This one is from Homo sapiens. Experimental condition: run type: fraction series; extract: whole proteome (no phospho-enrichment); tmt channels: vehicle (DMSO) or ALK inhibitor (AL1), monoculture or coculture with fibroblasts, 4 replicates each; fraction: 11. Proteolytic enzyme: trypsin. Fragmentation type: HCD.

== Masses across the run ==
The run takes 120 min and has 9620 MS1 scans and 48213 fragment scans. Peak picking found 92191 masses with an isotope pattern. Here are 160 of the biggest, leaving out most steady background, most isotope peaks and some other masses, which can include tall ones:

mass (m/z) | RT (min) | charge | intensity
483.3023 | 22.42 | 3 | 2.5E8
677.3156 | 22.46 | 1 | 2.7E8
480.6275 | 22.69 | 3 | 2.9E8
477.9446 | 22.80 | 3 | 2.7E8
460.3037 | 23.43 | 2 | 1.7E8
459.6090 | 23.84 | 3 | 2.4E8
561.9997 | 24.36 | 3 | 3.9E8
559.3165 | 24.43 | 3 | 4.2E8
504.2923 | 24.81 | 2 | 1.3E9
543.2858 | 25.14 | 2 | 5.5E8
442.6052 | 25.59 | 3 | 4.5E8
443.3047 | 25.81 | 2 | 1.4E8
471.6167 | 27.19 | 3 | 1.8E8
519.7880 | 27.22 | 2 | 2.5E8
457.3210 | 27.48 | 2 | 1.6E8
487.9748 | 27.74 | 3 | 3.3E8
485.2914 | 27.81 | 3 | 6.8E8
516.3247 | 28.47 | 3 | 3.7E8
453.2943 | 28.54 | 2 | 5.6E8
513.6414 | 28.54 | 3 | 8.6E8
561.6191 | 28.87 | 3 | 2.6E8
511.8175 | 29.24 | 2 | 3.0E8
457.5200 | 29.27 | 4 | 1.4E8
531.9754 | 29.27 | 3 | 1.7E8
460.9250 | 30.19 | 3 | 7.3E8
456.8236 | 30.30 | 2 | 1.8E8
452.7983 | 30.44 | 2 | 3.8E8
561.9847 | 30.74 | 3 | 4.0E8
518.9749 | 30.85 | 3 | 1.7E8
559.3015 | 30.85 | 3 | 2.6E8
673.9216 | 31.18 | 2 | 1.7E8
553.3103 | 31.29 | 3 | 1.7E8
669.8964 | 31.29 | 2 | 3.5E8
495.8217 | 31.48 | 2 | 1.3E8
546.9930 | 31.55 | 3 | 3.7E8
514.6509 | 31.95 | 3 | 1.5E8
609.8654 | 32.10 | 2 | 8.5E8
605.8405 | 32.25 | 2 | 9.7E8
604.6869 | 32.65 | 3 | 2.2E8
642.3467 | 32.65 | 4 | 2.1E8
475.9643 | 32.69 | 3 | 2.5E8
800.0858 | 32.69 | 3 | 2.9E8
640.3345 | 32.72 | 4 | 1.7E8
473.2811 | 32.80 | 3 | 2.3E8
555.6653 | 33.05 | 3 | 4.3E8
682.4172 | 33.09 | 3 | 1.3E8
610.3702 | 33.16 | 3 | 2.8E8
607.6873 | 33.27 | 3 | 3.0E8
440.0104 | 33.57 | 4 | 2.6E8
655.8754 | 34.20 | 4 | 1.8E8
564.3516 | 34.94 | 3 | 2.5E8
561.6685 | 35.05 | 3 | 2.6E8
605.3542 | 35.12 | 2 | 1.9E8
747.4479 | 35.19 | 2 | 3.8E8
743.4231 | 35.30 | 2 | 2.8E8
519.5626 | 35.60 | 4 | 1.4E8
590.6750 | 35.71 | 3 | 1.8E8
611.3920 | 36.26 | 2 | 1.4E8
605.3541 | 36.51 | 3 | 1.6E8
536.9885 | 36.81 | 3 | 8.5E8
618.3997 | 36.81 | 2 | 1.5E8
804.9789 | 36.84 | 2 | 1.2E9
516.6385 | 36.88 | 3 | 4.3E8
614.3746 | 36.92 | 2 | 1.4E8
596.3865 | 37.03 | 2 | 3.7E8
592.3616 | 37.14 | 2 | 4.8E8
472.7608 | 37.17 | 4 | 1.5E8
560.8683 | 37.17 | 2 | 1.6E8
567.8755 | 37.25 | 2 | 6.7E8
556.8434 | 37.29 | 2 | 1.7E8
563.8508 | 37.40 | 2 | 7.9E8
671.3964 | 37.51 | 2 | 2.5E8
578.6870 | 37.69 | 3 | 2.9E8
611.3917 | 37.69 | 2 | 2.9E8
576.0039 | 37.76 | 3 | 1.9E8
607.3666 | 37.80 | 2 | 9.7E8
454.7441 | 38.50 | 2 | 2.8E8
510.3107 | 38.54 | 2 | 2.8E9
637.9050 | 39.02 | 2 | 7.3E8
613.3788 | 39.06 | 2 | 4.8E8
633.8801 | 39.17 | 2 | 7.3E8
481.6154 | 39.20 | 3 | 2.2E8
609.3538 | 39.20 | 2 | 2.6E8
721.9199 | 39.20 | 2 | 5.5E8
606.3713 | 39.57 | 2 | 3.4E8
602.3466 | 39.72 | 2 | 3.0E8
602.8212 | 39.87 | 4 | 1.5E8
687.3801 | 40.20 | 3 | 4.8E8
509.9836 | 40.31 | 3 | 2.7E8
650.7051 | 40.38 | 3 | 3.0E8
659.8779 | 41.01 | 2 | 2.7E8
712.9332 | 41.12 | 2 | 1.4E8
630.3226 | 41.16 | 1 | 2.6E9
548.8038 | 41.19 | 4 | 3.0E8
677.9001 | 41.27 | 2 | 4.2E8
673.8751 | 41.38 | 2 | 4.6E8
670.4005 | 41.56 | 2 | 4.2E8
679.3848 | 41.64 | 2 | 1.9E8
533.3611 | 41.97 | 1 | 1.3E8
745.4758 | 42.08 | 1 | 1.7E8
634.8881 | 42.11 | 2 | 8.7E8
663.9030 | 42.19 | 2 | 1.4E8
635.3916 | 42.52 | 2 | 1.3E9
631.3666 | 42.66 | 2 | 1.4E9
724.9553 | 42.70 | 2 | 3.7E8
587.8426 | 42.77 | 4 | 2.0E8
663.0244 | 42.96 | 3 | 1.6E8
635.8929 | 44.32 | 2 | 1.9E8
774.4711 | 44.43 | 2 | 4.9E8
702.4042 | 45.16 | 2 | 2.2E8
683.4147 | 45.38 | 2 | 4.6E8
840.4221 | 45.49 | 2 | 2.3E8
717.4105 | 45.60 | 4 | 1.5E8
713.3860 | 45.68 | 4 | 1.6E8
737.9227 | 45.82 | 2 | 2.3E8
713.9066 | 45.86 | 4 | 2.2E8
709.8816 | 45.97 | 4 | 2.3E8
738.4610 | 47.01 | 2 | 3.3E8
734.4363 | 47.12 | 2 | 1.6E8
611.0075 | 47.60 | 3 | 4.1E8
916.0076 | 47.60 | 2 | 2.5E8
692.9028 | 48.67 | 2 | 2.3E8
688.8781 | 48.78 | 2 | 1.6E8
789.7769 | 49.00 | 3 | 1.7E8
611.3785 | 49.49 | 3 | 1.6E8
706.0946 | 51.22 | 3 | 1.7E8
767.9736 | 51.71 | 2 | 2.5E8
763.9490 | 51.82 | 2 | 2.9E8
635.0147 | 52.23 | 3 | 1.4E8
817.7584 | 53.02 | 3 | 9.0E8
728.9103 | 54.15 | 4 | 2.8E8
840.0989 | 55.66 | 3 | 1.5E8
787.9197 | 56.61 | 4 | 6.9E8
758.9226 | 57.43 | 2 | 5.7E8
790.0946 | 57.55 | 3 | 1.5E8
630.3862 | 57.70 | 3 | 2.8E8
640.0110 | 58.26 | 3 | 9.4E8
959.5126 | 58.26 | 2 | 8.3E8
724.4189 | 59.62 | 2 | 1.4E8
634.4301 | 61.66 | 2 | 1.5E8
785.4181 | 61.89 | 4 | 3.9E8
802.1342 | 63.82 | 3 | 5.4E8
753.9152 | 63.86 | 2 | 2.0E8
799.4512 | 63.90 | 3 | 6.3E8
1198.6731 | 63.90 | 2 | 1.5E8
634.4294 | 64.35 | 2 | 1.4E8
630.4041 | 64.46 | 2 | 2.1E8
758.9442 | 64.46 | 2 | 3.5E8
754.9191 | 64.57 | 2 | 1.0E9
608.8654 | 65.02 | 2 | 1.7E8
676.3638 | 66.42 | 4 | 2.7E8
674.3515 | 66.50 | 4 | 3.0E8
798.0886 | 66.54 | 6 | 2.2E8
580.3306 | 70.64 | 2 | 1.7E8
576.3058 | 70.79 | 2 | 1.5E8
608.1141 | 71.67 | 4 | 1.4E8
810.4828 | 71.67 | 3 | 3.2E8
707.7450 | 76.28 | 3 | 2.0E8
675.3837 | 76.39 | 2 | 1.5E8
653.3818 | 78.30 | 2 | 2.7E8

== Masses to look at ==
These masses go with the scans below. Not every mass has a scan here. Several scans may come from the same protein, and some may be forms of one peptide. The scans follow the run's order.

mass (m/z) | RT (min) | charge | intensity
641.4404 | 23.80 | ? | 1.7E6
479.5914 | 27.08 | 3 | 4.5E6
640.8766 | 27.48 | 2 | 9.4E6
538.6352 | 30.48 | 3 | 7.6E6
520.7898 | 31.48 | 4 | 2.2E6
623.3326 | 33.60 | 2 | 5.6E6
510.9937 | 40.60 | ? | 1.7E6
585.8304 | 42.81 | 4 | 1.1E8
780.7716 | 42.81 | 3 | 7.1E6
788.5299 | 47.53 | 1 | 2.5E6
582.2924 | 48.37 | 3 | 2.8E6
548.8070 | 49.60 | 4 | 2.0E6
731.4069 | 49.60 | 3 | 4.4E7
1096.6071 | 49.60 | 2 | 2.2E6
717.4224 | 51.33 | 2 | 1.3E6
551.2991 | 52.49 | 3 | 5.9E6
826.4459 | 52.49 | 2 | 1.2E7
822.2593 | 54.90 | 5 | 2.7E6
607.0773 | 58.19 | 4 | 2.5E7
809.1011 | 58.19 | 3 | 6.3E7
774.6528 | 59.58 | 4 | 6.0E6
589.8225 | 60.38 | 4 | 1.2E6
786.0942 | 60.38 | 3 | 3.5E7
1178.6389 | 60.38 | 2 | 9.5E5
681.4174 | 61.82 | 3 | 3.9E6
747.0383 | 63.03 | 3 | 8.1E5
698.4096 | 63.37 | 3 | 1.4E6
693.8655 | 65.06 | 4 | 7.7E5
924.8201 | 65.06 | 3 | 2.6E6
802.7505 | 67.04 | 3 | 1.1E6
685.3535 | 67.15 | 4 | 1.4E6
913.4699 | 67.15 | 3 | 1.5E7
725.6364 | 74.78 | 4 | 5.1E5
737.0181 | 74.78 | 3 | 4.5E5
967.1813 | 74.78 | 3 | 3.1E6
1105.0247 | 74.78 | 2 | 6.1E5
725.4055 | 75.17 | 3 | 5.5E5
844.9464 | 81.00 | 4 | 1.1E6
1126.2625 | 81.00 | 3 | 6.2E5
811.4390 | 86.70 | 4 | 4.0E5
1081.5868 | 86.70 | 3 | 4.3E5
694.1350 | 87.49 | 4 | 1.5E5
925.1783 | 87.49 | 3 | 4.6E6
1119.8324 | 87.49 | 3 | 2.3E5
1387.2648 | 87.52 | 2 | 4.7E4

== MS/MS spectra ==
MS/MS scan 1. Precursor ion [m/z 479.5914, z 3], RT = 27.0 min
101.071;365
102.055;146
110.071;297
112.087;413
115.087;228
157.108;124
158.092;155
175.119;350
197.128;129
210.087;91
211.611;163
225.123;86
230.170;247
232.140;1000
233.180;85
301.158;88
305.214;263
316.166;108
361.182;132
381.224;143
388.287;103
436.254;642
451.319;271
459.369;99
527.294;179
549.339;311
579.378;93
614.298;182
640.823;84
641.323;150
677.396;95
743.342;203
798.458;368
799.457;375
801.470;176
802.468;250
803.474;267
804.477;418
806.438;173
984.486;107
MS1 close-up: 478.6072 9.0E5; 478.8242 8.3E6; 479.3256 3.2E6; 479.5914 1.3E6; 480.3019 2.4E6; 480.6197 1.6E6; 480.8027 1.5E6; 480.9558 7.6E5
Fragment ions:
imm Q	101.071
imm E	102.055
imm R-NH3	112.087
y1-H2O	157.108
y1-NH3	158.092
y1	175.119
y2	232.140
cleaved tag	305.214
y5^2	316.166
y3	361.182
b1	436.254
b2	549.339
y5-NH3	614.298
b3	677.396
y6-NH3	743.342
b4	806.438
y8-NH3	984.486
Ranked matches:
* [+304.2071]-MLQENREGR, very high
Protein: PDZ and LIM domain protein 2 (PDLIM2, Q96JY6)

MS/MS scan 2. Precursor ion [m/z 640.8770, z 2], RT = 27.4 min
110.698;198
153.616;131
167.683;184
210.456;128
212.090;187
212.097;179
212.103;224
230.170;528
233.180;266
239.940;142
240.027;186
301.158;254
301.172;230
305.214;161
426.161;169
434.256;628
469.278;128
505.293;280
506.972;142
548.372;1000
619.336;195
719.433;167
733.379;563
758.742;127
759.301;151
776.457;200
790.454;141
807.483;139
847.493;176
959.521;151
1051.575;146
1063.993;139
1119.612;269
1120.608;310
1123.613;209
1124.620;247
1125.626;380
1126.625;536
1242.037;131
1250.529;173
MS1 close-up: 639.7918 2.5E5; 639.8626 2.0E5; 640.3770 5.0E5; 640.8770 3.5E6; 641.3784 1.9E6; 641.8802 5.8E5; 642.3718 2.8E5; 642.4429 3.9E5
Fragment ions:
cleaved tag	305.214
b1	434.256
b2	505.293
y2	548.372
b4	619.336
y4	719.433
b5	733.379
y5	776.457
y6	847.493
Ranked matches:
* [+304.2071]-EAGGNPK[+304.2071], very high
Protein: Talin-1 (TLN1, Q9Y490)

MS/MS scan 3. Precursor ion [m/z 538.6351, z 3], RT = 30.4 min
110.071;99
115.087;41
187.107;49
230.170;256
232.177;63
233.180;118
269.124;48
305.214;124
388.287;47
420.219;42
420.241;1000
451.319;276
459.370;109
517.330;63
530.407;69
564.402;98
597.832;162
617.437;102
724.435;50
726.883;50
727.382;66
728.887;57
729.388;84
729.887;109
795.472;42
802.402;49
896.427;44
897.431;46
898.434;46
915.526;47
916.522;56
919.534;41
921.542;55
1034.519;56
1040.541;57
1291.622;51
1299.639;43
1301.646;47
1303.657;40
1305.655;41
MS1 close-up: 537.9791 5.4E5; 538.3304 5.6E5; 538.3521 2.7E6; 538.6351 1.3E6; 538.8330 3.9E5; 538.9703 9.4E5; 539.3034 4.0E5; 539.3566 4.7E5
Fragment ions:
cleaved tag	305.214
b1	420.241
y1	451.319
y2	564.402
y7^2	597.832
y3	724.435
y4	795.472
b4-NH3	802.402
Ranked matches:
* [+304.2071]-DQRDAC[+57.0215]IK[+304.2071], very high
Protein: UBX domain-containing protein 6 (UBXN6, Q9BZV1)

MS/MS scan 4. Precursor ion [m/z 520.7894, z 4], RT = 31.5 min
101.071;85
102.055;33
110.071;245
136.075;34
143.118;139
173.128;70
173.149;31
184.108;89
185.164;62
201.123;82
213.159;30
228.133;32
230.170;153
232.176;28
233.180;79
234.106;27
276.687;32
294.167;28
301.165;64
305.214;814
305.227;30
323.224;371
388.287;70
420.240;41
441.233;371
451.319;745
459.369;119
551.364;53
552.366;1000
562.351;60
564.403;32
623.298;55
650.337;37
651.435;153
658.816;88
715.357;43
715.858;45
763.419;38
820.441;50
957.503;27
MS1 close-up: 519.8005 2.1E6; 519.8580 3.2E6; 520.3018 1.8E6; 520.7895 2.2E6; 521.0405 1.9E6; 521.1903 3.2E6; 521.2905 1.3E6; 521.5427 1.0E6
Fragment ions:
imm Q	101.071
imm E	102.055
imm H	110.071
internal-VT-CO	173.128
internal-LV-CO	185.164
internal-VT	201.123
internal-LV	213.159
internal-VQ	228.133
y2^2	276.687
b2	294.167
cleaved tag	305.214
y1	451.319
y2	552.366
b11^2	623.298
b5	650.337
y3	651.435
b12^2	658.816
b13^2	715.357
b13^2 M+1	715.858
b6	763.419
b7	820.441
b8	957.503
Ranked matches:
* HRVQELGHGC[+57.0215]AALVTK[+304.2071], very high
Protein: Talin-1 (TLN1, Q9Y490)

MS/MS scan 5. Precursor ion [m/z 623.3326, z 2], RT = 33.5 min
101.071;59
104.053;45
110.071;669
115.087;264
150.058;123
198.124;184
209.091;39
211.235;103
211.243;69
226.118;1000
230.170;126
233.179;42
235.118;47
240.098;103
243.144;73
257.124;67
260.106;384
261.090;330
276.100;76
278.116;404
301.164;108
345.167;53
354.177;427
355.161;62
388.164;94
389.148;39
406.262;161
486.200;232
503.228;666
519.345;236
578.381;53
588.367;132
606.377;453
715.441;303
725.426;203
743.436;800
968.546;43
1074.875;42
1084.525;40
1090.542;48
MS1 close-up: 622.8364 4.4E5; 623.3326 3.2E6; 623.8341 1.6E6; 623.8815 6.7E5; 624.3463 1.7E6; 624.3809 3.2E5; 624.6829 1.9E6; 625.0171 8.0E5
Fragment ions:
imm Q	101.071
imm M	104.053
imm H	110.071
y1	150.058
internal-PQ-CO	198.124
internal-PQ	226.118
internal-HP	235.118
internal-QQ	257.124
y2-H2O	260.106
y2-NH3	261.090
y2	278.116
internal-PQQ	354.177
y6-H2O^2	355.161
y3-H2O	388.164
y3-NH3	389.148
b1	406.262
y4-NH3	486.200
y4	503.228
b2	519.345
a3	578.381
b3-H2O	588.367
b3	606.377
a4	715.441
b4-H2O	725.426
b4	743.436
b6	968.546
Ranked matches:
* [+304.2071]-TLSHPQQM, very high
Protein: Talin-1 (TLN1, Q9Y490)

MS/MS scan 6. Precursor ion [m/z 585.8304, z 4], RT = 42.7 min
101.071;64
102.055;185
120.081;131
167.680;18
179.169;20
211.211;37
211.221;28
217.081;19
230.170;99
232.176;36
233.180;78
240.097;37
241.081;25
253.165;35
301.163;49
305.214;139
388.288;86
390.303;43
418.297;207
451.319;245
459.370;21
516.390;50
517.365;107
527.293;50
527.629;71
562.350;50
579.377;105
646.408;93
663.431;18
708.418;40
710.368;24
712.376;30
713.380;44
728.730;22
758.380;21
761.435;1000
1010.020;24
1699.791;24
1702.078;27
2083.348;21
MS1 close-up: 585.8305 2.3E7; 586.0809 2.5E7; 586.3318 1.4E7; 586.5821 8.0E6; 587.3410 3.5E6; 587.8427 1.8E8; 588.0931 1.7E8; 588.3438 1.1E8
Fragment ions:
imm Q	101.071
imm E	102.055
internal-ES	217.081
cleaved tag	305.214
a1	390.303
b1	418.297
y1	451.319
b2	517.365
y10^3	527.293
y10^3 M+1	527.629
y2-NH3	562.350
y2	579.377
b3	646.408
y3	708.418
b4	761.435
Ranked matches:
* [+304.2071]-LVEDLRTRESEEQK[+304.2071], very high
Protein: Glutamate dehydrogenase 1, mitochondrial (GLUD1, P00367)

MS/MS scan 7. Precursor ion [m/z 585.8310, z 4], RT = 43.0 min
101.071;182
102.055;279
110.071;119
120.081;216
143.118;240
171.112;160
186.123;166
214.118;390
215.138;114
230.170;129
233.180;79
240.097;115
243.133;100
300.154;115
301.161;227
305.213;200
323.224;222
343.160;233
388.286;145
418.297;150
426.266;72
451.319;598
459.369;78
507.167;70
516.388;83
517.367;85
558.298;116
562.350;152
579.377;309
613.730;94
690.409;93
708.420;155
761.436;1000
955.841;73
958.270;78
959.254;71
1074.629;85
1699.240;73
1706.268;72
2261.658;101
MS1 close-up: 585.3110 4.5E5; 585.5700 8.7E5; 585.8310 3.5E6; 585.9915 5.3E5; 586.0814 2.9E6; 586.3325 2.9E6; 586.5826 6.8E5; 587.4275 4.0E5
The same precursor as scan 6 and at about the same time. The peaks in common include that scan's b1, b2, b4, y1, y2 and y3.
Fragment ions:
imm Q	101.071
imm E	102.055
cleaved tag	305.213
b1	418.297
y1	451.319
b2	517.367
y2-NH3	562.350
y2	579.377
y3-H2O	690.409
y3	708.420
b4	761.436
Ranked matches:
* [+304.2071]-LVEDLRTRESEEQK[+304.2071], high
Protein: Glutamate dehydrogenase 1, mitochondrial (GLUD1, P00367)

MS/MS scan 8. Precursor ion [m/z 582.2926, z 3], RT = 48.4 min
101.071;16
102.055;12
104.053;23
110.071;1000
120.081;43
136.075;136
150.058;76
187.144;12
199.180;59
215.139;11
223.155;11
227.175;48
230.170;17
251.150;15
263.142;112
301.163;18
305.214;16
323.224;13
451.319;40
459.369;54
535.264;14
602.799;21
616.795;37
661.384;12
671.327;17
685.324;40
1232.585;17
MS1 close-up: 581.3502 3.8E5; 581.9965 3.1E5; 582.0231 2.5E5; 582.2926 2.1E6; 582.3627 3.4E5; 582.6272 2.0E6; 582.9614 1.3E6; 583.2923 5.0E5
Fragment ions:
imm E	102.055
imm M	104.053
imm H	110.071
imm Y	136.075
y1	150.058
internal-LL-CO	199.180
internal-HL-CO	223.155
internal-LL	227.175
internal-HL	251.150
y2	263.142
cleaved tag	305.214
b6^2	535.264
b7^2	616.795
b8^2	685.324
b7	1232.585
Ranked matches:
* [+304.2071]-YERDSNYHLLM, very high
Protein: Glutamate dehydrogenase 1, mitochondrial (GLUD1, P00367)

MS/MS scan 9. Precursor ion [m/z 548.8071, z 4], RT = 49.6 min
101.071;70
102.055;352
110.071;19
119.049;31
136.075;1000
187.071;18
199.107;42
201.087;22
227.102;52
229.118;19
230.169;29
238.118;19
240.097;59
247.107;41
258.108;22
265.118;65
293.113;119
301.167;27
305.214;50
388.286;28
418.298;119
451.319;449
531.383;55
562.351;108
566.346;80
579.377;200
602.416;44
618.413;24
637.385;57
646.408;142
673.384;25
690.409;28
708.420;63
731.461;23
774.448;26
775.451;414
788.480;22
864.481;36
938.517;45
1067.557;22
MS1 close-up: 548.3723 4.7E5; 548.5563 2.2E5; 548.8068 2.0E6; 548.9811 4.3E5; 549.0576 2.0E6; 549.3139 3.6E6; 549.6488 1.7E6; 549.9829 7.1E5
Fragment ions:
imm E	102.055
internal-AEG-H2O	240.097
internal-AEG	258.108
cleaved tag	305.214
b1	418.298
y1	451.319
b2	531.383
y2	566.346
b3	602.416
y3	637.385
b4	731.461
b5	788.480
Ranked matches:
* [+304.2071]-IIAEGANGPTTPEADK[+304.2071], very high
Protein: Glutamate dehydrogenase 1, mitochondrial (GLUD1, P00367) (or a close relative)
Likely also present: [+304.2071]-LEVEYEQK[+304.2071], 3+, precursor 549.31. Ions: y2 579.377, b3 646.408, y3 708.420, b4 775.451, b5 938.517, b6 1067.557

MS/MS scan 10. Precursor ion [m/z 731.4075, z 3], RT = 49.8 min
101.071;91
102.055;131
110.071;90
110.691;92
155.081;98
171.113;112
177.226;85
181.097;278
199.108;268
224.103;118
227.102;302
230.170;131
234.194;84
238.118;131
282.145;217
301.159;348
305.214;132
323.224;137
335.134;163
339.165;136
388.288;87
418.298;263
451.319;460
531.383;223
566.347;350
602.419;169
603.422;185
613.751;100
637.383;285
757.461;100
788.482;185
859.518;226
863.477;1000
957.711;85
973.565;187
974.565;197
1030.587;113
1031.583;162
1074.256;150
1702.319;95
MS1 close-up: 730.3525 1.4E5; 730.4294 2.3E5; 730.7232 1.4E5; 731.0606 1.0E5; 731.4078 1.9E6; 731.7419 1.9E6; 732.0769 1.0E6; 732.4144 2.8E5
Same neutral mass as scan 9, in a different charge state and at about the same time. Shared peaks include that scan's b1, b2, b3, b5, y1, y2 and y3.
Fragment ions:
imm E	102.055
internal-GP	155.081
internal-PT-CO	171.113
internal-PT-H2O	181.097
internal-PT	199.108
internal-PE	227.102
cleaved tag	305.214
b1	418.298
y1	451.319
b2	531.383
y2	566.347
b3	602.419
y3	637.383
b5	788.482
b6	859.518
y5	863.477
b7	973.565
b7 M+1	974.565
b8	1030.587
Ranked matches:
* [+304.2071]-IIAEGANGPTTPEADK[+304.2071], very high
Protein: Glutamate dehydrogenase 1, mitochondrial (GLUD1, P00367) (or a close relative)

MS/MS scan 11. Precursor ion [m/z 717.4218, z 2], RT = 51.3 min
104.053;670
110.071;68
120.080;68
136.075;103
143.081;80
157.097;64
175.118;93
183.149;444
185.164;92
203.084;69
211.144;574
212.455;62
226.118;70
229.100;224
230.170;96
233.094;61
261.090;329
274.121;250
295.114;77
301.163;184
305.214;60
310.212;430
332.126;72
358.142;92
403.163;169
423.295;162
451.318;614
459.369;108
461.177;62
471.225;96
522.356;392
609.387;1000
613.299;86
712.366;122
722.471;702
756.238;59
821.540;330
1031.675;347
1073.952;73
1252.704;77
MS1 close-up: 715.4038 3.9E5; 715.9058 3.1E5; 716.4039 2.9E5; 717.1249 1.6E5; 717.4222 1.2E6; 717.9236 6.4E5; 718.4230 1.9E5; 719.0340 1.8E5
Fragment ions:
imm M	104.053
b2	143.081
internal-PI-CO	183.149
internal-AM	203.084
internal-PI	211.144
internal-ME-CO	233.094
internal-ME	261.090
b3	274.121
cleaved tag	305.214
internal-PIV	310.212
internal-AME	332.126
internal-MEP	358.142
b4	403.163
internal-PIVI	423.295
y1	451.318
internal-MEPI	471.225
y2	522.356
y3	609.387
b6	613.299
b7	712.366
y4	722.471
y5	821.540
y7	1031.675
Ranked matches:
* AAMEPIVISAK[+304.2071], very high
Protein: Talin-1 (TLN1, Q9Y490)

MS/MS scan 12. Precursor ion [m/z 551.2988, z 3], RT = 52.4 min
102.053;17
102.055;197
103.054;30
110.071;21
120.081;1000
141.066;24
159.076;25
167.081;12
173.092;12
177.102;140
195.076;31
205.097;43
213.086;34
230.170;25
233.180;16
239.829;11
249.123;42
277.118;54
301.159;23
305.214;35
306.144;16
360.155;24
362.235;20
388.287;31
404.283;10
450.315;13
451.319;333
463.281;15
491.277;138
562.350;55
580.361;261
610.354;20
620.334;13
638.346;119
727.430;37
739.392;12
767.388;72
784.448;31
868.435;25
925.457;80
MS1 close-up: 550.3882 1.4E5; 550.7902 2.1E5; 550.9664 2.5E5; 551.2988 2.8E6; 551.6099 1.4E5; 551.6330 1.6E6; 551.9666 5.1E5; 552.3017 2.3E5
Fragment ions:
imm E	102.055
imm F	120.081
internal-TG-H2O	141.066
internal-TG	159.076
internal-GF-CO	177.102
internal-GF	205.097
internal-EF-CO	249.123
internal-EF	277.118
cleaved tag	305.214
internal-TGF	306.144
b1	362.235
y1	451.319
a2	463.281
b2	491.277
y2-H2O	562.350
y2	580.361
a3	610.354
b3-H2O	620.334
b3	638.346
y3	727.430
a4	739.392
b4	767.388
y4	784.448
b5	868.435
b6	925.457
Ranked matches:
* [+304.2071]-GEFETGFEK[+304.2071], very high
Protein: Eukaryotic peptide chain release factor GTP-binding subunit ERF3B (GSPT2, Q8IYD1) (or a close relative)

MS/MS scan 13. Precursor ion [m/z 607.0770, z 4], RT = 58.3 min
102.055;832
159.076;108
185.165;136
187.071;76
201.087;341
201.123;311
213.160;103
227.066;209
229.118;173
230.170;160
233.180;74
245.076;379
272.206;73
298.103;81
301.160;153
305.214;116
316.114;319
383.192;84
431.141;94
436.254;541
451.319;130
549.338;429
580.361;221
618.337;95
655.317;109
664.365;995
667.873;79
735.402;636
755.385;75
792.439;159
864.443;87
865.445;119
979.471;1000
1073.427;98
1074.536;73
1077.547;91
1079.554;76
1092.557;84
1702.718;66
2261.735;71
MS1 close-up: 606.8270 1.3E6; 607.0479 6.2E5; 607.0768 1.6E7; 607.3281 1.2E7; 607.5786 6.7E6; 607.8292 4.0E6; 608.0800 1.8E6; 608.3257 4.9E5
Fragment ions:
imm E	102.055
internal-DA-CO	159.076
internal-IV-CO	185.165
internal-DA	187.071
internal-AE	201.087
internal-LD-CO	201.123
internal-IV	213.160
internal-ED-H2O	227.066
internal-LD	229.118
internal-ED	245.076
internal-DAE-H2O	298.103
cleaved tag	305.214
internal-DAE	316.114
internal-DAED	431.141
b1	436.254
y1	451.319
b2	549.338
y2	580.361
b3	664.365
b4	735.402
y4	792.439
b5	864.443
b6	979.471
b7-H2O	1074.536
b7	1092.557
Ranked matches:
* [+304.2071]-MLDAEDIVNTARPDEK[+304.2071], very high
Protein: Alpha-actinin-4 (ACTN4, O43707)

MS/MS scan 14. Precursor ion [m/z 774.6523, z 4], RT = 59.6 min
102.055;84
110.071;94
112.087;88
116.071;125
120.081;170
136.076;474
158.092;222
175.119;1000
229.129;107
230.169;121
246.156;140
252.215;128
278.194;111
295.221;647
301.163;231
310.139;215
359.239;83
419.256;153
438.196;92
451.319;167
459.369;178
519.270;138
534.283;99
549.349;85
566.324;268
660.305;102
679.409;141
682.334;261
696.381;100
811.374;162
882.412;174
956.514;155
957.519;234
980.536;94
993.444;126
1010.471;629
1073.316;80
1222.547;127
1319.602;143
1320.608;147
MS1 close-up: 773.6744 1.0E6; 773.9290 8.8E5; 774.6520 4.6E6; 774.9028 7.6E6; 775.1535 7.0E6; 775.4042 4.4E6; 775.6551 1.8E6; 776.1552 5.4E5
Fragment ions:
imm E	102.055
imm R-NH3	112.087
imm F	120.081
imm Y	136.076
y1-NH3	158.092
y1	175.119
y2-NH3	229.129
y2	246.156
internal-PPD	310.139
y3	359.239
b1	419.256
internal-PPDQ	438.196
y4	519.270
b2	566.324
y11^2	660.305
b3	679.409
y5	682.334
y6	811.374
y7	882.412
b6	980.536
y8-NH3	993.444
y8	1010.471
y10	1222.547
y11	1319.602
y11 M+1	1320.608
Ranked matches:
* [+304.2071]-NFITAEELRRELPPDQAEYC[+57.0215]IAR, very high
Protein: Alpha-actinin-4 (ACTN4, O43707)

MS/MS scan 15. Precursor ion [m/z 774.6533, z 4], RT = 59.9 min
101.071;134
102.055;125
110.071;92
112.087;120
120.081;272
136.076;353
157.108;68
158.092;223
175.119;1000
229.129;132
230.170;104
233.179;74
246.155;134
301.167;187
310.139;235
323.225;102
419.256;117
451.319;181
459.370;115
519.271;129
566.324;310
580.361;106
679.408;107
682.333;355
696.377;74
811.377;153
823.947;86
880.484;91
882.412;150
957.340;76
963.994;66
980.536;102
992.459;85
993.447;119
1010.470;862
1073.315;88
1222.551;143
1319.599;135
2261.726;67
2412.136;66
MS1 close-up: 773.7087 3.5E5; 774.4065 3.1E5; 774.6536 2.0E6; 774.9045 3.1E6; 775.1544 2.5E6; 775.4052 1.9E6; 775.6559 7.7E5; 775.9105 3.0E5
The same precursor as scan 14 and at about the same time. Recurring here: that scan's y2, y4, y5, y6, y7, y8, y10 and y11.
Fragment ions:
imm Q	101.071
imm E	102.055
imm R-NH3	112.087
imm F	120.081
imm Y	136.076
y1-H2O	157.108
y1-NH3	158.092
y1	175.119
y2-NH3	229.129
y2	246.155
internal-PPD	310.139
b1	419.256
y4	519.271
b2	566.324
b3	679.408
y5	682.333
y6	811.377
b11-NH3^2	823.947
b12-NH3^2	880.484
y7	882.412
b6	980.536
y8-H2O	992.459
y8-NH3	993.447
y8	1010.470
y10	1222.551
y11	1319.599
Ranked matches:
* [+304.2071]-NFITAEELRRELPPDQAEYC[+57.0215]IAR, very high
Protein: Alpha-actinin-4 (ACTN4, O43707)

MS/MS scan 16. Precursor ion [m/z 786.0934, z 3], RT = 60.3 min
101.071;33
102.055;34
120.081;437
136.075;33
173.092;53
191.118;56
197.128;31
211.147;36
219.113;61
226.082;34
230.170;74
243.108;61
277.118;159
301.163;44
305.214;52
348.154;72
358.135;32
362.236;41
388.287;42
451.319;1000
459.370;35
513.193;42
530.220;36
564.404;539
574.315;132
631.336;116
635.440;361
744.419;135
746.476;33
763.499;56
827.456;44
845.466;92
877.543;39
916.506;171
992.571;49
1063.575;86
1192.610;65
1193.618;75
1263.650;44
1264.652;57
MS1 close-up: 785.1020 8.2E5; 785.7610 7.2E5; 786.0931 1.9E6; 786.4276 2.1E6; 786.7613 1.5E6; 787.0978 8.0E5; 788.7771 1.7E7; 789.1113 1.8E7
Fragment ions:
imm Q	101.071
imm E	102.055
imm F	120.081
internal-TA	173.092
internal-AF-CO	191.118
internal-AF	219.113
internal-NQ	243.108
internal-FE	277.118
cleaved tag	305.214
internal-AFE	348.154
internal-DNQ	358.135
b1	362.236
y1	451.319
y2	564.404
b3	574.315
b4	631.336
y3	635.440
b5	744.419
y4-NH3	746.476
y4	763.499
b6-H2O	827.456
b6	845.466
y5	877.543
b7	916.506
y6	992.571
b8	1063.575
b9	1192.610
b9 M+1	1193.618
b10	1263.650
b10 M+1	1264.652
Ranked matches:
* [+304.2071]-GPDGLTAFEATDNQAIK[+304.2071], very high
Protein: Myotrophin (MTPN, P58546)

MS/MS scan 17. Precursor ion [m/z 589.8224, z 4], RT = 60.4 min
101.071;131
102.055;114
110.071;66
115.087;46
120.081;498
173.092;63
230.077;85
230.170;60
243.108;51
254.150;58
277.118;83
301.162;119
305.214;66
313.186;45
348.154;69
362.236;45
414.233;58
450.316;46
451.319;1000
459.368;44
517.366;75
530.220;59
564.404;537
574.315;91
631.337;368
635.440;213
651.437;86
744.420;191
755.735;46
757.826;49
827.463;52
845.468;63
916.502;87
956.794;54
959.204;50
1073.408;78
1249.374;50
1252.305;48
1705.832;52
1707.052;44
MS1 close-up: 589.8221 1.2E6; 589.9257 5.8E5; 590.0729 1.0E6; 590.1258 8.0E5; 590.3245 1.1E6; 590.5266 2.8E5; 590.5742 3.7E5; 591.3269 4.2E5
The same neutral mass as scan 16, in a different charge state and at about the same time. Shared peaks include scan 16's b3, b4, b5, b6, b7, y1, y2 and y3.
Fragment ions:
imm Q	101.071
imm E	102.055
imm F	120.081
internal-TA	173.092
internal-DN	230.077
internal-NQ	243.108
internal-FE	277.118
cleaved tag	305.214
internal-QAI	313.186
internal-AFE	348.154
b1	362.236
y1	451.319
y2	564.404
b3	574.315
b4	631.337
y3	635.440
b5	744.420
b6-H2O	827.463
b6	845.468
b7	916.502
Ranked matches:
* [+304.2071]-GPDGLTAFEATDNQAIK[+304.2071], very high
Protein: Myotrophin (MTPN, P58546)

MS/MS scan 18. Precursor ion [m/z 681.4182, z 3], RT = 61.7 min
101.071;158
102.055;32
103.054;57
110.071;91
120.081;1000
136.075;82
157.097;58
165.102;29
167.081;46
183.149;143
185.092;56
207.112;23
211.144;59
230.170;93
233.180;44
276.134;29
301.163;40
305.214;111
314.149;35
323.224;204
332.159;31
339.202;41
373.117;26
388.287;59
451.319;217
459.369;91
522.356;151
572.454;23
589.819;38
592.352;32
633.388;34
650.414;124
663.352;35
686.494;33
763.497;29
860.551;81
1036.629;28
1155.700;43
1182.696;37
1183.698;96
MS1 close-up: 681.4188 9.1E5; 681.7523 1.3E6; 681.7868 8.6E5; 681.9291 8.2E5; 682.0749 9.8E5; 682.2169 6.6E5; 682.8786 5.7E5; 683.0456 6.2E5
Fragment ions:
imm Q	101.071
imm F	120.081
internal-GV	157.097
internal-PI-CO	183.149
internal-PI	211.144
cleaved tag	305.214
internal-PIQ	339.202
y1	451.319
y2	522.356
y3-NH3	633.388
y3	650.414
y4	763.497
y5	860.551
b8	1182.696
Ranked matches:
* [+304.2071]-GRGVTFLFPIQAK[+304.2071], high
Protein: Nucleolar RNA helicase 2 (DDX21, Q9NR30)

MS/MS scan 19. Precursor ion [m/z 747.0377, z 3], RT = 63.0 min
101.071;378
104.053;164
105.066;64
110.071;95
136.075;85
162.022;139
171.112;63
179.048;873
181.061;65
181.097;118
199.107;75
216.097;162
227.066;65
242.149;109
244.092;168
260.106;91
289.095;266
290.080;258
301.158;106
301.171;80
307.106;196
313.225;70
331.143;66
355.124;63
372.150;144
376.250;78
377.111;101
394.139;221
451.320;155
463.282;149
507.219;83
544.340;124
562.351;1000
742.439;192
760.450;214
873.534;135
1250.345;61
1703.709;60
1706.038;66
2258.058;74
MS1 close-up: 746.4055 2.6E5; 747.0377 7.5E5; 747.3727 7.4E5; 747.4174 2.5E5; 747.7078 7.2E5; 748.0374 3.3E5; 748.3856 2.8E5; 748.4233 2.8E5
Fragment ions:
imm Q	101.071
imm M	104.053
internal-PT-CO	171.112
y1	179.048
internal-PT-H2O	181.097
internal-PT	199.107
internal-SQ	216.097
internal-IQ	242.149
internal-QD	244.092
internal-MQ	260.106
y2-H2O	289.095
y2-NH3	290.080
y2	307.106
internal-AMQ	331.143
internal-QDQ	372.150
b1	376.250
y3-NH3	377.111
y3	394.139
b2	463.282
y4	507.219
b3-H2O	544.340
b3	562.351
b5-H2O	742.439
b5	760.450
b6	873.534
Ranked matches:
* [+304.2071]-ASVPTIQDQASAMQLSQC[+57.0215], very high
Protein: Talin-1 (TLN1, Q9Y490)

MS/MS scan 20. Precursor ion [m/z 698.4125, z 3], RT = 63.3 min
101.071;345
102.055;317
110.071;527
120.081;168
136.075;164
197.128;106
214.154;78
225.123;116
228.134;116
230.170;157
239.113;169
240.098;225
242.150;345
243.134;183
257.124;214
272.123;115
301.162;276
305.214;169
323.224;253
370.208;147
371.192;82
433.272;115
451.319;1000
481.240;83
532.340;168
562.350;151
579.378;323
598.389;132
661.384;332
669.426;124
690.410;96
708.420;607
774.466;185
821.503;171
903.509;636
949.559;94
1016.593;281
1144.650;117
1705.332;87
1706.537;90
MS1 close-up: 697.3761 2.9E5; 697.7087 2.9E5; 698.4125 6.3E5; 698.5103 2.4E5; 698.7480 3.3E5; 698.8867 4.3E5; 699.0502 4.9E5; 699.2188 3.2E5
Fragment ions:
imm Q	101.071
imm E	102.055
internal-LQ-CO	214.154
internal-EL-H2O	225.123
internal-LQ	242.150
internal-EL	243.134
internal-QQ	257.124
cleaved tag	305.214
internal-LQQ	370.208
internal-ELQ	371.192
b1	433.272
y1	451.319
b2	532.340
y2-NH3	562.350
y2	579.378
b3	661.384
y3-H2O	690.410
y3	708.420
b4	774.466
y4	821.503
b5	903.509
y5	949.559
b6	1016.593
b7	1144.650
Ranked matches:
* [+304.2071]-QVELELQQIEQK[+304.2071], high
Protein: Vacuolar protein sorting-associated protein 52 homolog (VPS52, Q8N1B4)

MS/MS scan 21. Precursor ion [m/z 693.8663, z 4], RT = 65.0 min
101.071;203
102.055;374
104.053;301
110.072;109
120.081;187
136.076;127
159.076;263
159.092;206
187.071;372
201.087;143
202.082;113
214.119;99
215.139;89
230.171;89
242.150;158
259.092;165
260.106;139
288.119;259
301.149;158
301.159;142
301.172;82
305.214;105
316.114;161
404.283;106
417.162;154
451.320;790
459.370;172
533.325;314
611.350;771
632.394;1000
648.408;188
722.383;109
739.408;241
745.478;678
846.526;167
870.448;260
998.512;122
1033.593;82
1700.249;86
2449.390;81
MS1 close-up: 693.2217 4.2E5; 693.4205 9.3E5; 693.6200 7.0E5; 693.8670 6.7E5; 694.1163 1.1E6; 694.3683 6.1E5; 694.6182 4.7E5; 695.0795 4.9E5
Fragment ions:
imm Q	101.071
imm E	102.055
imm M	104.053
internal-TG	159.076
internal-GE	187.071
internal-EA	201.087
internal-SN	202.082
internal-NV	214.119
internal-IT	215.139
internal-LQ	242.150
internal-EE	259.092
internal-QM	260.106
internal-TGE	288.119
internal-SNV	301.149
cleaved tag	305.214
internal-GEE	316.114
b1	404.283
internal-TGEE	417.162
y1	451.320
b2	533.325
y2	611.350
b3	632.394
y3-NH3	722.383
y3	739.408
b4	745.478
b5	846.526
y4	870.448
y5	998.512
Ranked matches:
* [+304.2071]-VEVITGEEAESNVLQMQC[+57.0215]K[+304.2071], very high
Protein: Ran-binding protein 3 (RANBP3, Q9H6Z4)

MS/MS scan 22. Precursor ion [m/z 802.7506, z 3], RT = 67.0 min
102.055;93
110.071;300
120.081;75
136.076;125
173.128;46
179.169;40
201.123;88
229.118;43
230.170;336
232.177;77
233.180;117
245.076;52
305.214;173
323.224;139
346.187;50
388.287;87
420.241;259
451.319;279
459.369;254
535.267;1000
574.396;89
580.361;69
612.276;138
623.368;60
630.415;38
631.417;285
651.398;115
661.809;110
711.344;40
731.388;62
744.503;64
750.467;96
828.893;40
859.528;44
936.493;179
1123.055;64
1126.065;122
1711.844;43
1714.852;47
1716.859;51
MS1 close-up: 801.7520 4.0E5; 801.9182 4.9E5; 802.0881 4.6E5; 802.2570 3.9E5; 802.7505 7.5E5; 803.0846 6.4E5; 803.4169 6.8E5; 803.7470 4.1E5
Fragment ions:
imm E	102.055
imm F	120.081
cleaved tag	305.214
b1	420.241
y1	451.319
b2	535.267
y2	580.361
y3	651.398
b4	731.388
y4	750.467
y14^2	936.493
Ranked matches:
* [+304.2071]-DDPVTNLNNAFEVAEK[+304.2071] with a sodium ion in place of a proton (+21.982 Da) (unlocalised), low
Protein: Alpha-actinin-4 (ACTN4, O43707), if the peptide is right

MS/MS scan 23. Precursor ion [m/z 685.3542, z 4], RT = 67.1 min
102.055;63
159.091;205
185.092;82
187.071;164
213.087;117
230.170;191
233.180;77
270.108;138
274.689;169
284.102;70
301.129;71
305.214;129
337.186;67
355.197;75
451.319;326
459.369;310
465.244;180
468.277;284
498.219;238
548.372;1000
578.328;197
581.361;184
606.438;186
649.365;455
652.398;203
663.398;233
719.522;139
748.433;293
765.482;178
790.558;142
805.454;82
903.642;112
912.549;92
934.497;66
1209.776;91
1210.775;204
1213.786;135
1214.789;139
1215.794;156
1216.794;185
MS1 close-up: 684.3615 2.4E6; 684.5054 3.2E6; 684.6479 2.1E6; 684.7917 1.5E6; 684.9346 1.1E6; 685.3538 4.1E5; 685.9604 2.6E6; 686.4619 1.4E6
Fragment ions:
imm E	102.055
imm W	159.091
internal-PD-CO	185.092
internal-GE	187.071
internal-PD	213.087
internal-PDG	270.108
y2^2	274.689
internal-WN	301.129
cleaved tag	305.214
y1	451.319
b1	465.244
internal-PDGID	498.219
y2	548.372
b2	578.328
b3	649.365
y3	663.398
b4	748.433
b5	805.454
b6	934.497
Ranked matches:
* [+304.2071]-C[+57.0215]IAVGESDGSIWNPDGIDPK[+304.2071], high
Protein: Glutamate dehydrogenase 1, mitochondrial (GLUD1, P00367) (or a close relative)

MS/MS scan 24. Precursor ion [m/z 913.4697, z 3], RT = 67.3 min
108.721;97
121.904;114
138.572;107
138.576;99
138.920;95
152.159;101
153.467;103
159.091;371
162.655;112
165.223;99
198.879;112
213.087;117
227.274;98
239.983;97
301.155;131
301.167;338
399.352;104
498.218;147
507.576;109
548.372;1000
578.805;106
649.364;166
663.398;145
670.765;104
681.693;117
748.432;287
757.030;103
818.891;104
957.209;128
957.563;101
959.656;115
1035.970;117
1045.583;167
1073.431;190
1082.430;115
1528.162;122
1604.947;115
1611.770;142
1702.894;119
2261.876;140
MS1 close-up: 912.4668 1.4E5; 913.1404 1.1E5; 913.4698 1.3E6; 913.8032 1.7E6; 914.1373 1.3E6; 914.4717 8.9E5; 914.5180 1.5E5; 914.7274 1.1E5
Same neutral mass as scan 23, at another charge and at about the same time. Recurring here: that scan's b3, b4, y2 and y3.
Fragment ions:
imm W	159.091
internal-PDGID	498.218
y2	548.372
b3	649.364
y3	663.398
b4	748.432
y7	1045.583
Ranked matches:
* [+304.2071]-C[+57.0215]IAVGESDGSIWNPDGIDPK[+304.2071], high
Protein: Glutamate dehydrogenase 1, mitochondrial (GLUD1, P00367) (or a close relative)

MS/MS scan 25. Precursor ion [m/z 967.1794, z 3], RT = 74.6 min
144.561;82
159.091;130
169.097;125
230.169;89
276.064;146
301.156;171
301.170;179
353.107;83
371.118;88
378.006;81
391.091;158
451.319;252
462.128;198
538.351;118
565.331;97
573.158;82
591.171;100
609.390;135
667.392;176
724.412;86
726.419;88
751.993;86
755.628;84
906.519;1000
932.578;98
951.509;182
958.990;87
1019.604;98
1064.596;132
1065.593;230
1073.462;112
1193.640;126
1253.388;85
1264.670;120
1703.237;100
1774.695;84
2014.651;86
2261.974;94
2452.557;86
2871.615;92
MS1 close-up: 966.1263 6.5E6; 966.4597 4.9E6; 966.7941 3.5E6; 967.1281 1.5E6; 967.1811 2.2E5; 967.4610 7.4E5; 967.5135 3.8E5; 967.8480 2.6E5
Fragment ions:
internal-DC[+57.0215]D	391.091
y1	451.319
internal-ADC[+57.0215]D	462.128
b2	565.331
y3	667.392
y6	906.519
b6	951.509
y7	1019.604
b7	1064.596
b8	1193.640
b9	1264.670
Ranked matches:
* [+304.2071]-PYEGSILEADC[+57.0215]DILIPAASEK[+304.2071], high
Protein: Glutamate dehydrogenase 1, mitochondrial (GLUD1, P00367)

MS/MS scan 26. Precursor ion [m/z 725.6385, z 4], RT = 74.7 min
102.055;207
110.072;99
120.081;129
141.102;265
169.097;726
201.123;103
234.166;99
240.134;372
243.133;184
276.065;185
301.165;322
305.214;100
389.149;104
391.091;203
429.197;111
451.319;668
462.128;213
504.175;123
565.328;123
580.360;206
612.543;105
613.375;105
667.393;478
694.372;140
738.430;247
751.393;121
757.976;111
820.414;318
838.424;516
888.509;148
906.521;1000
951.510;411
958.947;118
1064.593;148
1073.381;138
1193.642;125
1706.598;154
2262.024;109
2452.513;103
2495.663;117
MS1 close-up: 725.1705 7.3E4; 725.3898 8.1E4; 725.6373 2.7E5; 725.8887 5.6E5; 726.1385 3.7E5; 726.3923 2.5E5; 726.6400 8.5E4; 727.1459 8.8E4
Same neutral mass as scan 25, at another charge and at about the same time. Shared peaks include scan 25's b2, b6, b7, b8, y1, y3 and y6.
Fragment ions:
imm E	102.055
internal-PA-CO	141.102
internal-PA	169.097
internal-SI	201.123
internal-PAA	240.134
internal-LE	243.133
internal-DC[+57.0215]	276.065
cleaved tag	305.214
internal-C[+57.0215]DI	389.149
internal-DC[+57.0215]D	391.091
internal-LEAD	429.197
y1	451.319
internal-ADC[+57.0215]D	462.128
internal-DC[+57.0215]DI	504.175
b2	565.328
y2	580.360
y3	667.393
b3	694.372
y4	738.430
b4	751.393
b5-H2O	820.414
b5	838.424
y6-H2O	888.509
y6	906.521
b6	951.510
b7	1064.593
b8	1193.642
Ranked matches:
* [+304.2071]-PYEGSILEADC[+57.0215]DILIPAASEK[+304.2071], very high
Protein: Glutamate dehydrogenase 1, mitochondrial (GLUD1, P00367)

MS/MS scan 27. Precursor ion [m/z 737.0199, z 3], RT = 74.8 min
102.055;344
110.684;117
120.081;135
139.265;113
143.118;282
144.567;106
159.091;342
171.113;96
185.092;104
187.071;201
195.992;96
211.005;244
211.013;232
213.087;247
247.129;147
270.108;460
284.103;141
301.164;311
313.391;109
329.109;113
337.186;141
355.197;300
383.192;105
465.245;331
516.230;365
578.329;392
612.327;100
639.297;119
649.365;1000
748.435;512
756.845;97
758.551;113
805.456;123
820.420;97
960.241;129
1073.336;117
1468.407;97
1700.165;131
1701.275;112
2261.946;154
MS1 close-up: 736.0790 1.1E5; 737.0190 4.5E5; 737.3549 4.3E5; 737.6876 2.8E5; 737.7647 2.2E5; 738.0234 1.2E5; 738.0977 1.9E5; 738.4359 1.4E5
Relative to scan 24, the neutral mass is about 529.35 Da lighter. The peaks in common include scan 24's b3 and b4. Shifted by that mass: scan 24's y7 to 516.230 (y5 here).
Fragment ions:
imm E	102.055
imm W	159.091
y2	247.129
internal-PDG	270.108
internal-PDGI	383.192
b1	465.245
y5	516.230
b2	578.329
b3	649.365
b4	748.435
b5	805.456
Ranked matches:
* [+304.2071]-C[+57.0215]IAVGESDGSIWNPDGID, high
Protein: Glutamate dehydrogenase 1, mitochondrial (GLUD1, P00367) (or a close relative)

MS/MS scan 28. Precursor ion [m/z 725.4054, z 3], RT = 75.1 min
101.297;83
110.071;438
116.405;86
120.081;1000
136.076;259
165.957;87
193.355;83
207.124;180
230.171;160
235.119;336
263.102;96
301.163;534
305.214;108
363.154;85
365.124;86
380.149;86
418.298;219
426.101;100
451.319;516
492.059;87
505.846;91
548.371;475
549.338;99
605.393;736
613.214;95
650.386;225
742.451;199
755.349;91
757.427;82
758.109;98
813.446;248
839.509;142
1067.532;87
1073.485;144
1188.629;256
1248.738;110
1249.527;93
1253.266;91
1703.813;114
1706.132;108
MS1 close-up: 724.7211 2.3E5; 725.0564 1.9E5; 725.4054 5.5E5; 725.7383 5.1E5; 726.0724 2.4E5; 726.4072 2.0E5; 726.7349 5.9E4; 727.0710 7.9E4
Fragment ions:
imm H	110.071
imm F	120.081
imm Y	136.076
internal-PH-CO	207.124
internal-PH	235.119
internal-FD	263.102
cleaved tag	305.214
b1	418.298
y1	451.319
y2	548.371
b2	549.338
y3	605.393
b3	650.386
y4	742.451
b4	813.446
y5	839.509
b7	1188.629
Ranked matches:
* [+304.2071]-IMTYLFDFPHGPK[+304.2071], very high
Protein: Cytosolic purine 5'-nucleotidase (NT5C2, P49902)

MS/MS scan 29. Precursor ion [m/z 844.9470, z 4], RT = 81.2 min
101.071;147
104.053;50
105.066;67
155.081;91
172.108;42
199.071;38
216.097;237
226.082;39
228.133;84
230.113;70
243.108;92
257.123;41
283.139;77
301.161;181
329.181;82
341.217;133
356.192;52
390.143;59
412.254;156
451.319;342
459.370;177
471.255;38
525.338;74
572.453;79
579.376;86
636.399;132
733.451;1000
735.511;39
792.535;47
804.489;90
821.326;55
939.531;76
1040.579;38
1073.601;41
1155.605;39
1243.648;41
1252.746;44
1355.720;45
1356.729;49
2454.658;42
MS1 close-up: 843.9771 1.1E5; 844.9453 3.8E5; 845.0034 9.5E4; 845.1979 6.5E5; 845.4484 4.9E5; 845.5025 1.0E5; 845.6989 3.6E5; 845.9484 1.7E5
Fragment ions:
imm Q	101.071
imm M	104.053
internal-PG	155.081
b2-NH3	199.071
b2	216.097
internal-IN	228.133
internal-TQ	230.113
internal-NQ	243.108
internal-QQ	257.123
internal-PGQ	283.139
b3	329.181
internal-INQ	356.192
internal-C[+57.0215]TQ	390.143
y1	451.319
b5	471.255
y2	579.376
y3	636.399
y4	733.451
y5	804.489
b10	939.531
b11	1040.579
b12	1155.605
b14	1355.720
b14 M+1	1356.729
Ranked matches:
* SQLAAAARAVTDSINQLITMC[+57.0215]TQQAPGQK[+304.2071], high
Protein: Talin-1 (TLN1, Q9Y490)

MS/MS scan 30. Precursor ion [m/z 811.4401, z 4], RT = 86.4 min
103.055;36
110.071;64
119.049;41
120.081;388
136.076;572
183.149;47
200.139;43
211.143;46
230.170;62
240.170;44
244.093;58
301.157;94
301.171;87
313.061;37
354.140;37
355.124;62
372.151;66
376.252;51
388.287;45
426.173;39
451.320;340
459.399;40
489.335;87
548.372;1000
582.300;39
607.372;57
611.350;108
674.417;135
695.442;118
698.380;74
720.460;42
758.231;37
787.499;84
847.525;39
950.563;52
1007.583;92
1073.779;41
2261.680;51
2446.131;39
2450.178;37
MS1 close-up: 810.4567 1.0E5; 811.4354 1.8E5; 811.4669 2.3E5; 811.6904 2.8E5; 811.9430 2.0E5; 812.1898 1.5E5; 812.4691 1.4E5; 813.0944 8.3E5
Fragment ions:
imm H	110.071
imm F	120.081
imm Y	136.076
internal-PL-CO	183.149
internal-PL	211.143
internal-QD	244.093
internal-QQD	372.151
b1	376.252
y1	451.320
b2	489.335
y2	548.372
b4	674.417
y3	695.442
b5	787.499
b6	950.563
b7	1007.583
Ranked matches:
* [+304.2071]-AIANLYGPLMALNHMVQQDYFPK[+304.2071], high
Protein: Ran GTPase-activating protein 1 (RANGAP1, P46060)

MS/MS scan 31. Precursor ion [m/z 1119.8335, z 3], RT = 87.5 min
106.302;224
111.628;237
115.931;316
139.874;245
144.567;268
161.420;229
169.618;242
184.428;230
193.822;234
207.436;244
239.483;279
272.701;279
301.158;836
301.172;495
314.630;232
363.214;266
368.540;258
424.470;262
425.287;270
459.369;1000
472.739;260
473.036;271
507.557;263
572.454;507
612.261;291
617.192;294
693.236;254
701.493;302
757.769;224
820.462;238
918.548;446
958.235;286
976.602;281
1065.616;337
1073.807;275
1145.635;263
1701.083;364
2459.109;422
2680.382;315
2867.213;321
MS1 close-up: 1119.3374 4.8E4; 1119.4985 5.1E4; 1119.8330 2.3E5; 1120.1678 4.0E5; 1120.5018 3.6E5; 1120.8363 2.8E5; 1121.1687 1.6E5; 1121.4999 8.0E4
Fragment ions: nothing assigned
Ranked matches: no reliable match

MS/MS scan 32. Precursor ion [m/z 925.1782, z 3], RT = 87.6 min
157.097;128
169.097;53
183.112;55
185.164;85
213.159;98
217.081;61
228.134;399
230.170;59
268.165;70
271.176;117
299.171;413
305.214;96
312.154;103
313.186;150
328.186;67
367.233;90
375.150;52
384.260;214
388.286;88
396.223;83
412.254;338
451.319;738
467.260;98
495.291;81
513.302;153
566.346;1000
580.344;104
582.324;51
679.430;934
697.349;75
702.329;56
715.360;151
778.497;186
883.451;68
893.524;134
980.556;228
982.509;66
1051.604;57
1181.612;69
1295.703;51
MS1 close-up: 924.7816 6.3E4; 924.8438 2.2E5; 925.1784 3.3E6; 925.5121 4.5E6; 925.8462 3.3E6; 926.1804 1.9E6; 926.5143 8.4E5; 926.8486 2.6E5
Fragment ions:
b2	157.097
internal-PA	169.097
internal-IV-CO	185.164
internal-IV	213.159
internal-DT	217.081
b3	228.134
internal-PAV	268.165
a4	271.176
b4	299.171
cleaved tag	305.214
internal-QAI	313.186
internal-VLD	328.186
internal-DTAS	375.150
a5	384.260
internal-PAVQ	396.223
b5	412.254
y1	451.319
internal-PAVQA	467.260
b6-H2O	495.291
b6	513.302
y2	566.346
internal-PAVQAI	580.344
b7-H2O	582.324
y3	679.430
b8-H2O	697.349
b8	715.360
y4	778.497
b10	883.451
y5	893.524
y6	980.556
b11	982.509
b13	1181.612
Ranked matches:
* GVAALTSDPAVQAIVLDTASDVLDK[+304.2071], very high
Protein: Talin-1 (TLN1, Q9Y490)

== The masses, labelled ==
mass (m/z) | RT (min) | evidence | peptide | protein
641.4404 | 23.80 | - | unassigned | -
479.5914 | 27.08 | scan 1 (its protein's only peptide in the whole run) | [+304.2071]-MLQENREGR | PDLIM2 (rests on one peptide)
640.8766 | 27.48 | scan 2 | [+304.2071]-EAGGNPK[+304.2071] | TLN1
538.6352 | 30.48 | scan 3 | [+304.2071]-DQRDAC[+57.0215]IK[+304.2071] | UBXN6
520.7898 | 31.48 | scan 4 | HRVQELGHGC[+57.0215]AALVTK[+304.2071] | TLN1
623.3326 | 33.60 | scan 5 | [+304.2071]-TLSHPQQM | TLN1
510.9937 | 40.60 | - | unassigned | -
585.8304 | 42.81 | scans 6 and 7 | [+304.2071]-LVEDLRTRESEEQK[+304.2071] | GLUD1
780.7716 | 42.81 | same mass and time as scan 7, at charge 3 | [+304.2071]-LVEDLRTRESEEQK[+304.2071] | GLUD1
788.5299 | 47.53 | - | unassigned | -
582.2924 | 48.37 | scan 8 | [+304.2071]-YERDSNYHLLM | GLUD1
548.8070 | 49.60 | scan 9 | [+304.2071]-IIAEGANGPTTPEADK[+304.2071] | GLUD1 (or a close relative)
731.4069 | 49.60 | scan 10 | [+304.2071]-IIAEGANGPTTPEADK[+304.2071] | GLUD1 (or a close relative)
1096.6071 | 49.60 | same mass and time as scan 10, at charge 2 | [+304.2071]-IIAEGANGPTTPEADK[+304.2071] | GLUD1 (or a close relative)
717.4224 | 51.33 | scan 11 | AAMEPIVISAK[+304.2071] | TLN1
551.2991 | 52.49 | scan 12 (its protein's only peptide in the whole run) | [+304.2071]-GEFETGFEK[+304.2071] | GSPT2 (or a close relative) (rests on one peptide)
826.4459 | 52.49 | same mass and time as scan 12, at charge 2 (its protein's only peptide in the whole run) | [+304.2071]-GEFETGFEK[+304.2071] | GSPT2 (or a close relative) (rests on one peptide)
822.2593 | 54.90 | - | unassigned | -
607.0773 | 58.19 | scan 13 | [+304.2071]-MLDAEDIVNTARPDEK[+304.2071] | ACTN4
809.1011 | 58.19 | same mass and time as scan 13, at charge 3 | [+304.2071]-MLDAEDIVNTARPDEK[+304.2071] | ACTN4
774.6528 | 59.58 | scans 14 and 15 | [+304.2071]-NFITAEELRRELPPDQAEYC[+57.0215]IAR | ACTN4
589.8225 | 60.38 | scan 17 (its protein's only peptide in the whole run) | [+304.2071]-GPDGLTAFEATDNQAIK[+304.2071] | MTPN (rests on one peptide)
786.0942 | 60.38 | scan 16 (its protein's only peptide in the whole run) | [+304.2071]-GPDGLTAFEATDNQAIK[+304.2071] | MTPN (rests on one peptide)
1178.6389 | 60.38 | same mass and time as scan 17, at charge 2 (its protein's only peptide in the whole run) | [+304.2071]-GPDGLTAFEATDNQAIK[+304.2071] | MTPN (rests on one peptide)
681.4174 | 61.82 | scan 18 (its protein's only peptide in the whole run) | [+304.2071]-GRGVTFLFPIQAK[+304.2071] | DDX21 (rests on one peptide)
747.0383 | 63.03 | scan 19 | [+304.2071]-ASVPTIQDQASAMQLSQC[+57.0215] | TLN1
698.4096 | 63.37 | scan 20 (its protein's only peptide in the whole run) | [+304.2071]-QVELELQQIEQK[+304.2071] | VPS52 (rests on one peptide)
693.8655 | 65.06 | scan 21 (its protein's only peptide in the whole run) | [+304.2071]-VEVITGEEAESNVLQMQC[+57.0215]K[+304.2071] | RANBP3 (rests on one peptide)
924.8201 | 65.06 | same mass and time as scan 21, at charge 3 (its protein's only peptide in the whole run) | [+304.2071]-VEVITGEEAESNVLQMQC[+57.0215]K[+304.2071] | RANBP3 (rests on one peptide)
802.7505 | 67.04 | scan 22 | [+304.2071]-DDPVTNLNNAFEVAEK[+304.2071] with a sodium ion in place of a proton (+21.982 Da); the site is not settled (only a guess) | ACTN4, if the peptide is right
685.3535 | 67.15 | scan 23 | [+304.2071]-C[+57.0215]IAVGESDGSIWNPDGIDPK[+304.2071] | GLUD1 (or a close relative)
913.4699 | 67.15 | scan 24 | [+304.2071]-C[+57.0215]IAVGESDGSIWNPDGIDPK[+304.2071] | GLUD1 (or a close relative)
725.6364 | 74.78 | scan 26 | [+304.2071]-PYEGSILEADC[+57.0215]DILIPAASEK[+304.2071] | GLUD1
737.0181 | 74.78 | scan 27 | [+304.2071]-C[+57.0215]IAVGESDGSIWNPDGID | GLUD1 (or a close relative)
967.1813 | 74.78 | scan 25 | [+304.2071]-PYEGSILEADC[+57.0215]DILIPAASEK[+304.2071] | GLUD1
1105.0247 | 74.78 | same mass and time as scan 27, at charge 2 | [+304.2071]-C[+57.0215]IAVGESDGSIWNPDGID | GLUD1 (or a close relative)
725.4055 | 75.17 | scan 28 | [+304.2071]-IMTYLFDFPHGPK[+304.2071] | NT5C2
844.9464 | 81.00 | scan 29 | SQLAAAARAVTDSINQLITMC[+57.0215]TQQAPGQK[+304.2071] | TLN1
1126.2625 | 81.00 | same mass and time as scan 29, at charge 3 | SQLAAAARAVTDSINQLITMC[+57.0215]TQQAPGQK[+304.2071] | TLN1
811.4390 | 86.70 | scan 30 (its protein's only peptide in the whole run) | [+304.2071]-AIANLYGPLMALNHMVQQDYFPK[+304.2071] | RANGAP1 (rests on one peptide)
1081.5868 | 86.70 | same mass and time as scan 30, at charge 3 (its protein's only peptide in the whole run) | [+304.2071]-AIANLYGPLMALNHMVQQDYFPK[+304.2071] | RANGAP1 (rests on one peptide)
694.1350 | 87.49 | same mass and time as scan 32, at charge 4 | GVAALTSDPAVQAIVLDTASDVLDK[+304.2071] | TLN1
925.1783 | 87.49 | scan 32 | GVAALTSDPAVQAIVLDTASDVLDK[+304.2071] | TLN1
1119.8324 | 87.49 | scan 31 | unassigned | -
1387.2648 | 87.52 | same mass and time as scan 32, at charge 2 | GVAALTSDPAVQAIVLDTASDVLDK[+304.2071] | TLN1

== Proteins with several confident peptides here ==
- Scans 2, 4, 5, 11, 19, 29 and 32: 7 peptides of Talin-1 (TLN1, Q9Y490). These scans cover residues 1006-1023, 1137-1161, 1333-1361, 1594-1604, 1752-1759, 1781-1787 and 1918-1933 of its 2541 residues.
- Scans 6, 7, 8, 9, 10, 23, 24, 25, 26 and 27: 6 peptides of Glutamate dehydrogenase 1, mitochondrial (GLUD1, P00367). These scans cover residues 85-98, 327-346, 366-386, 400-415 and 458-468 of its 558 residues. 3 of the peptides could also come from a close relative.
- Scans 13, 14 and 15: 2 peptides of Alpha-actinin-4 (ACTN4, O43707). These scans cover residues 240-255 and 860-882 of its 911 residues. Scan 22 may belong here too.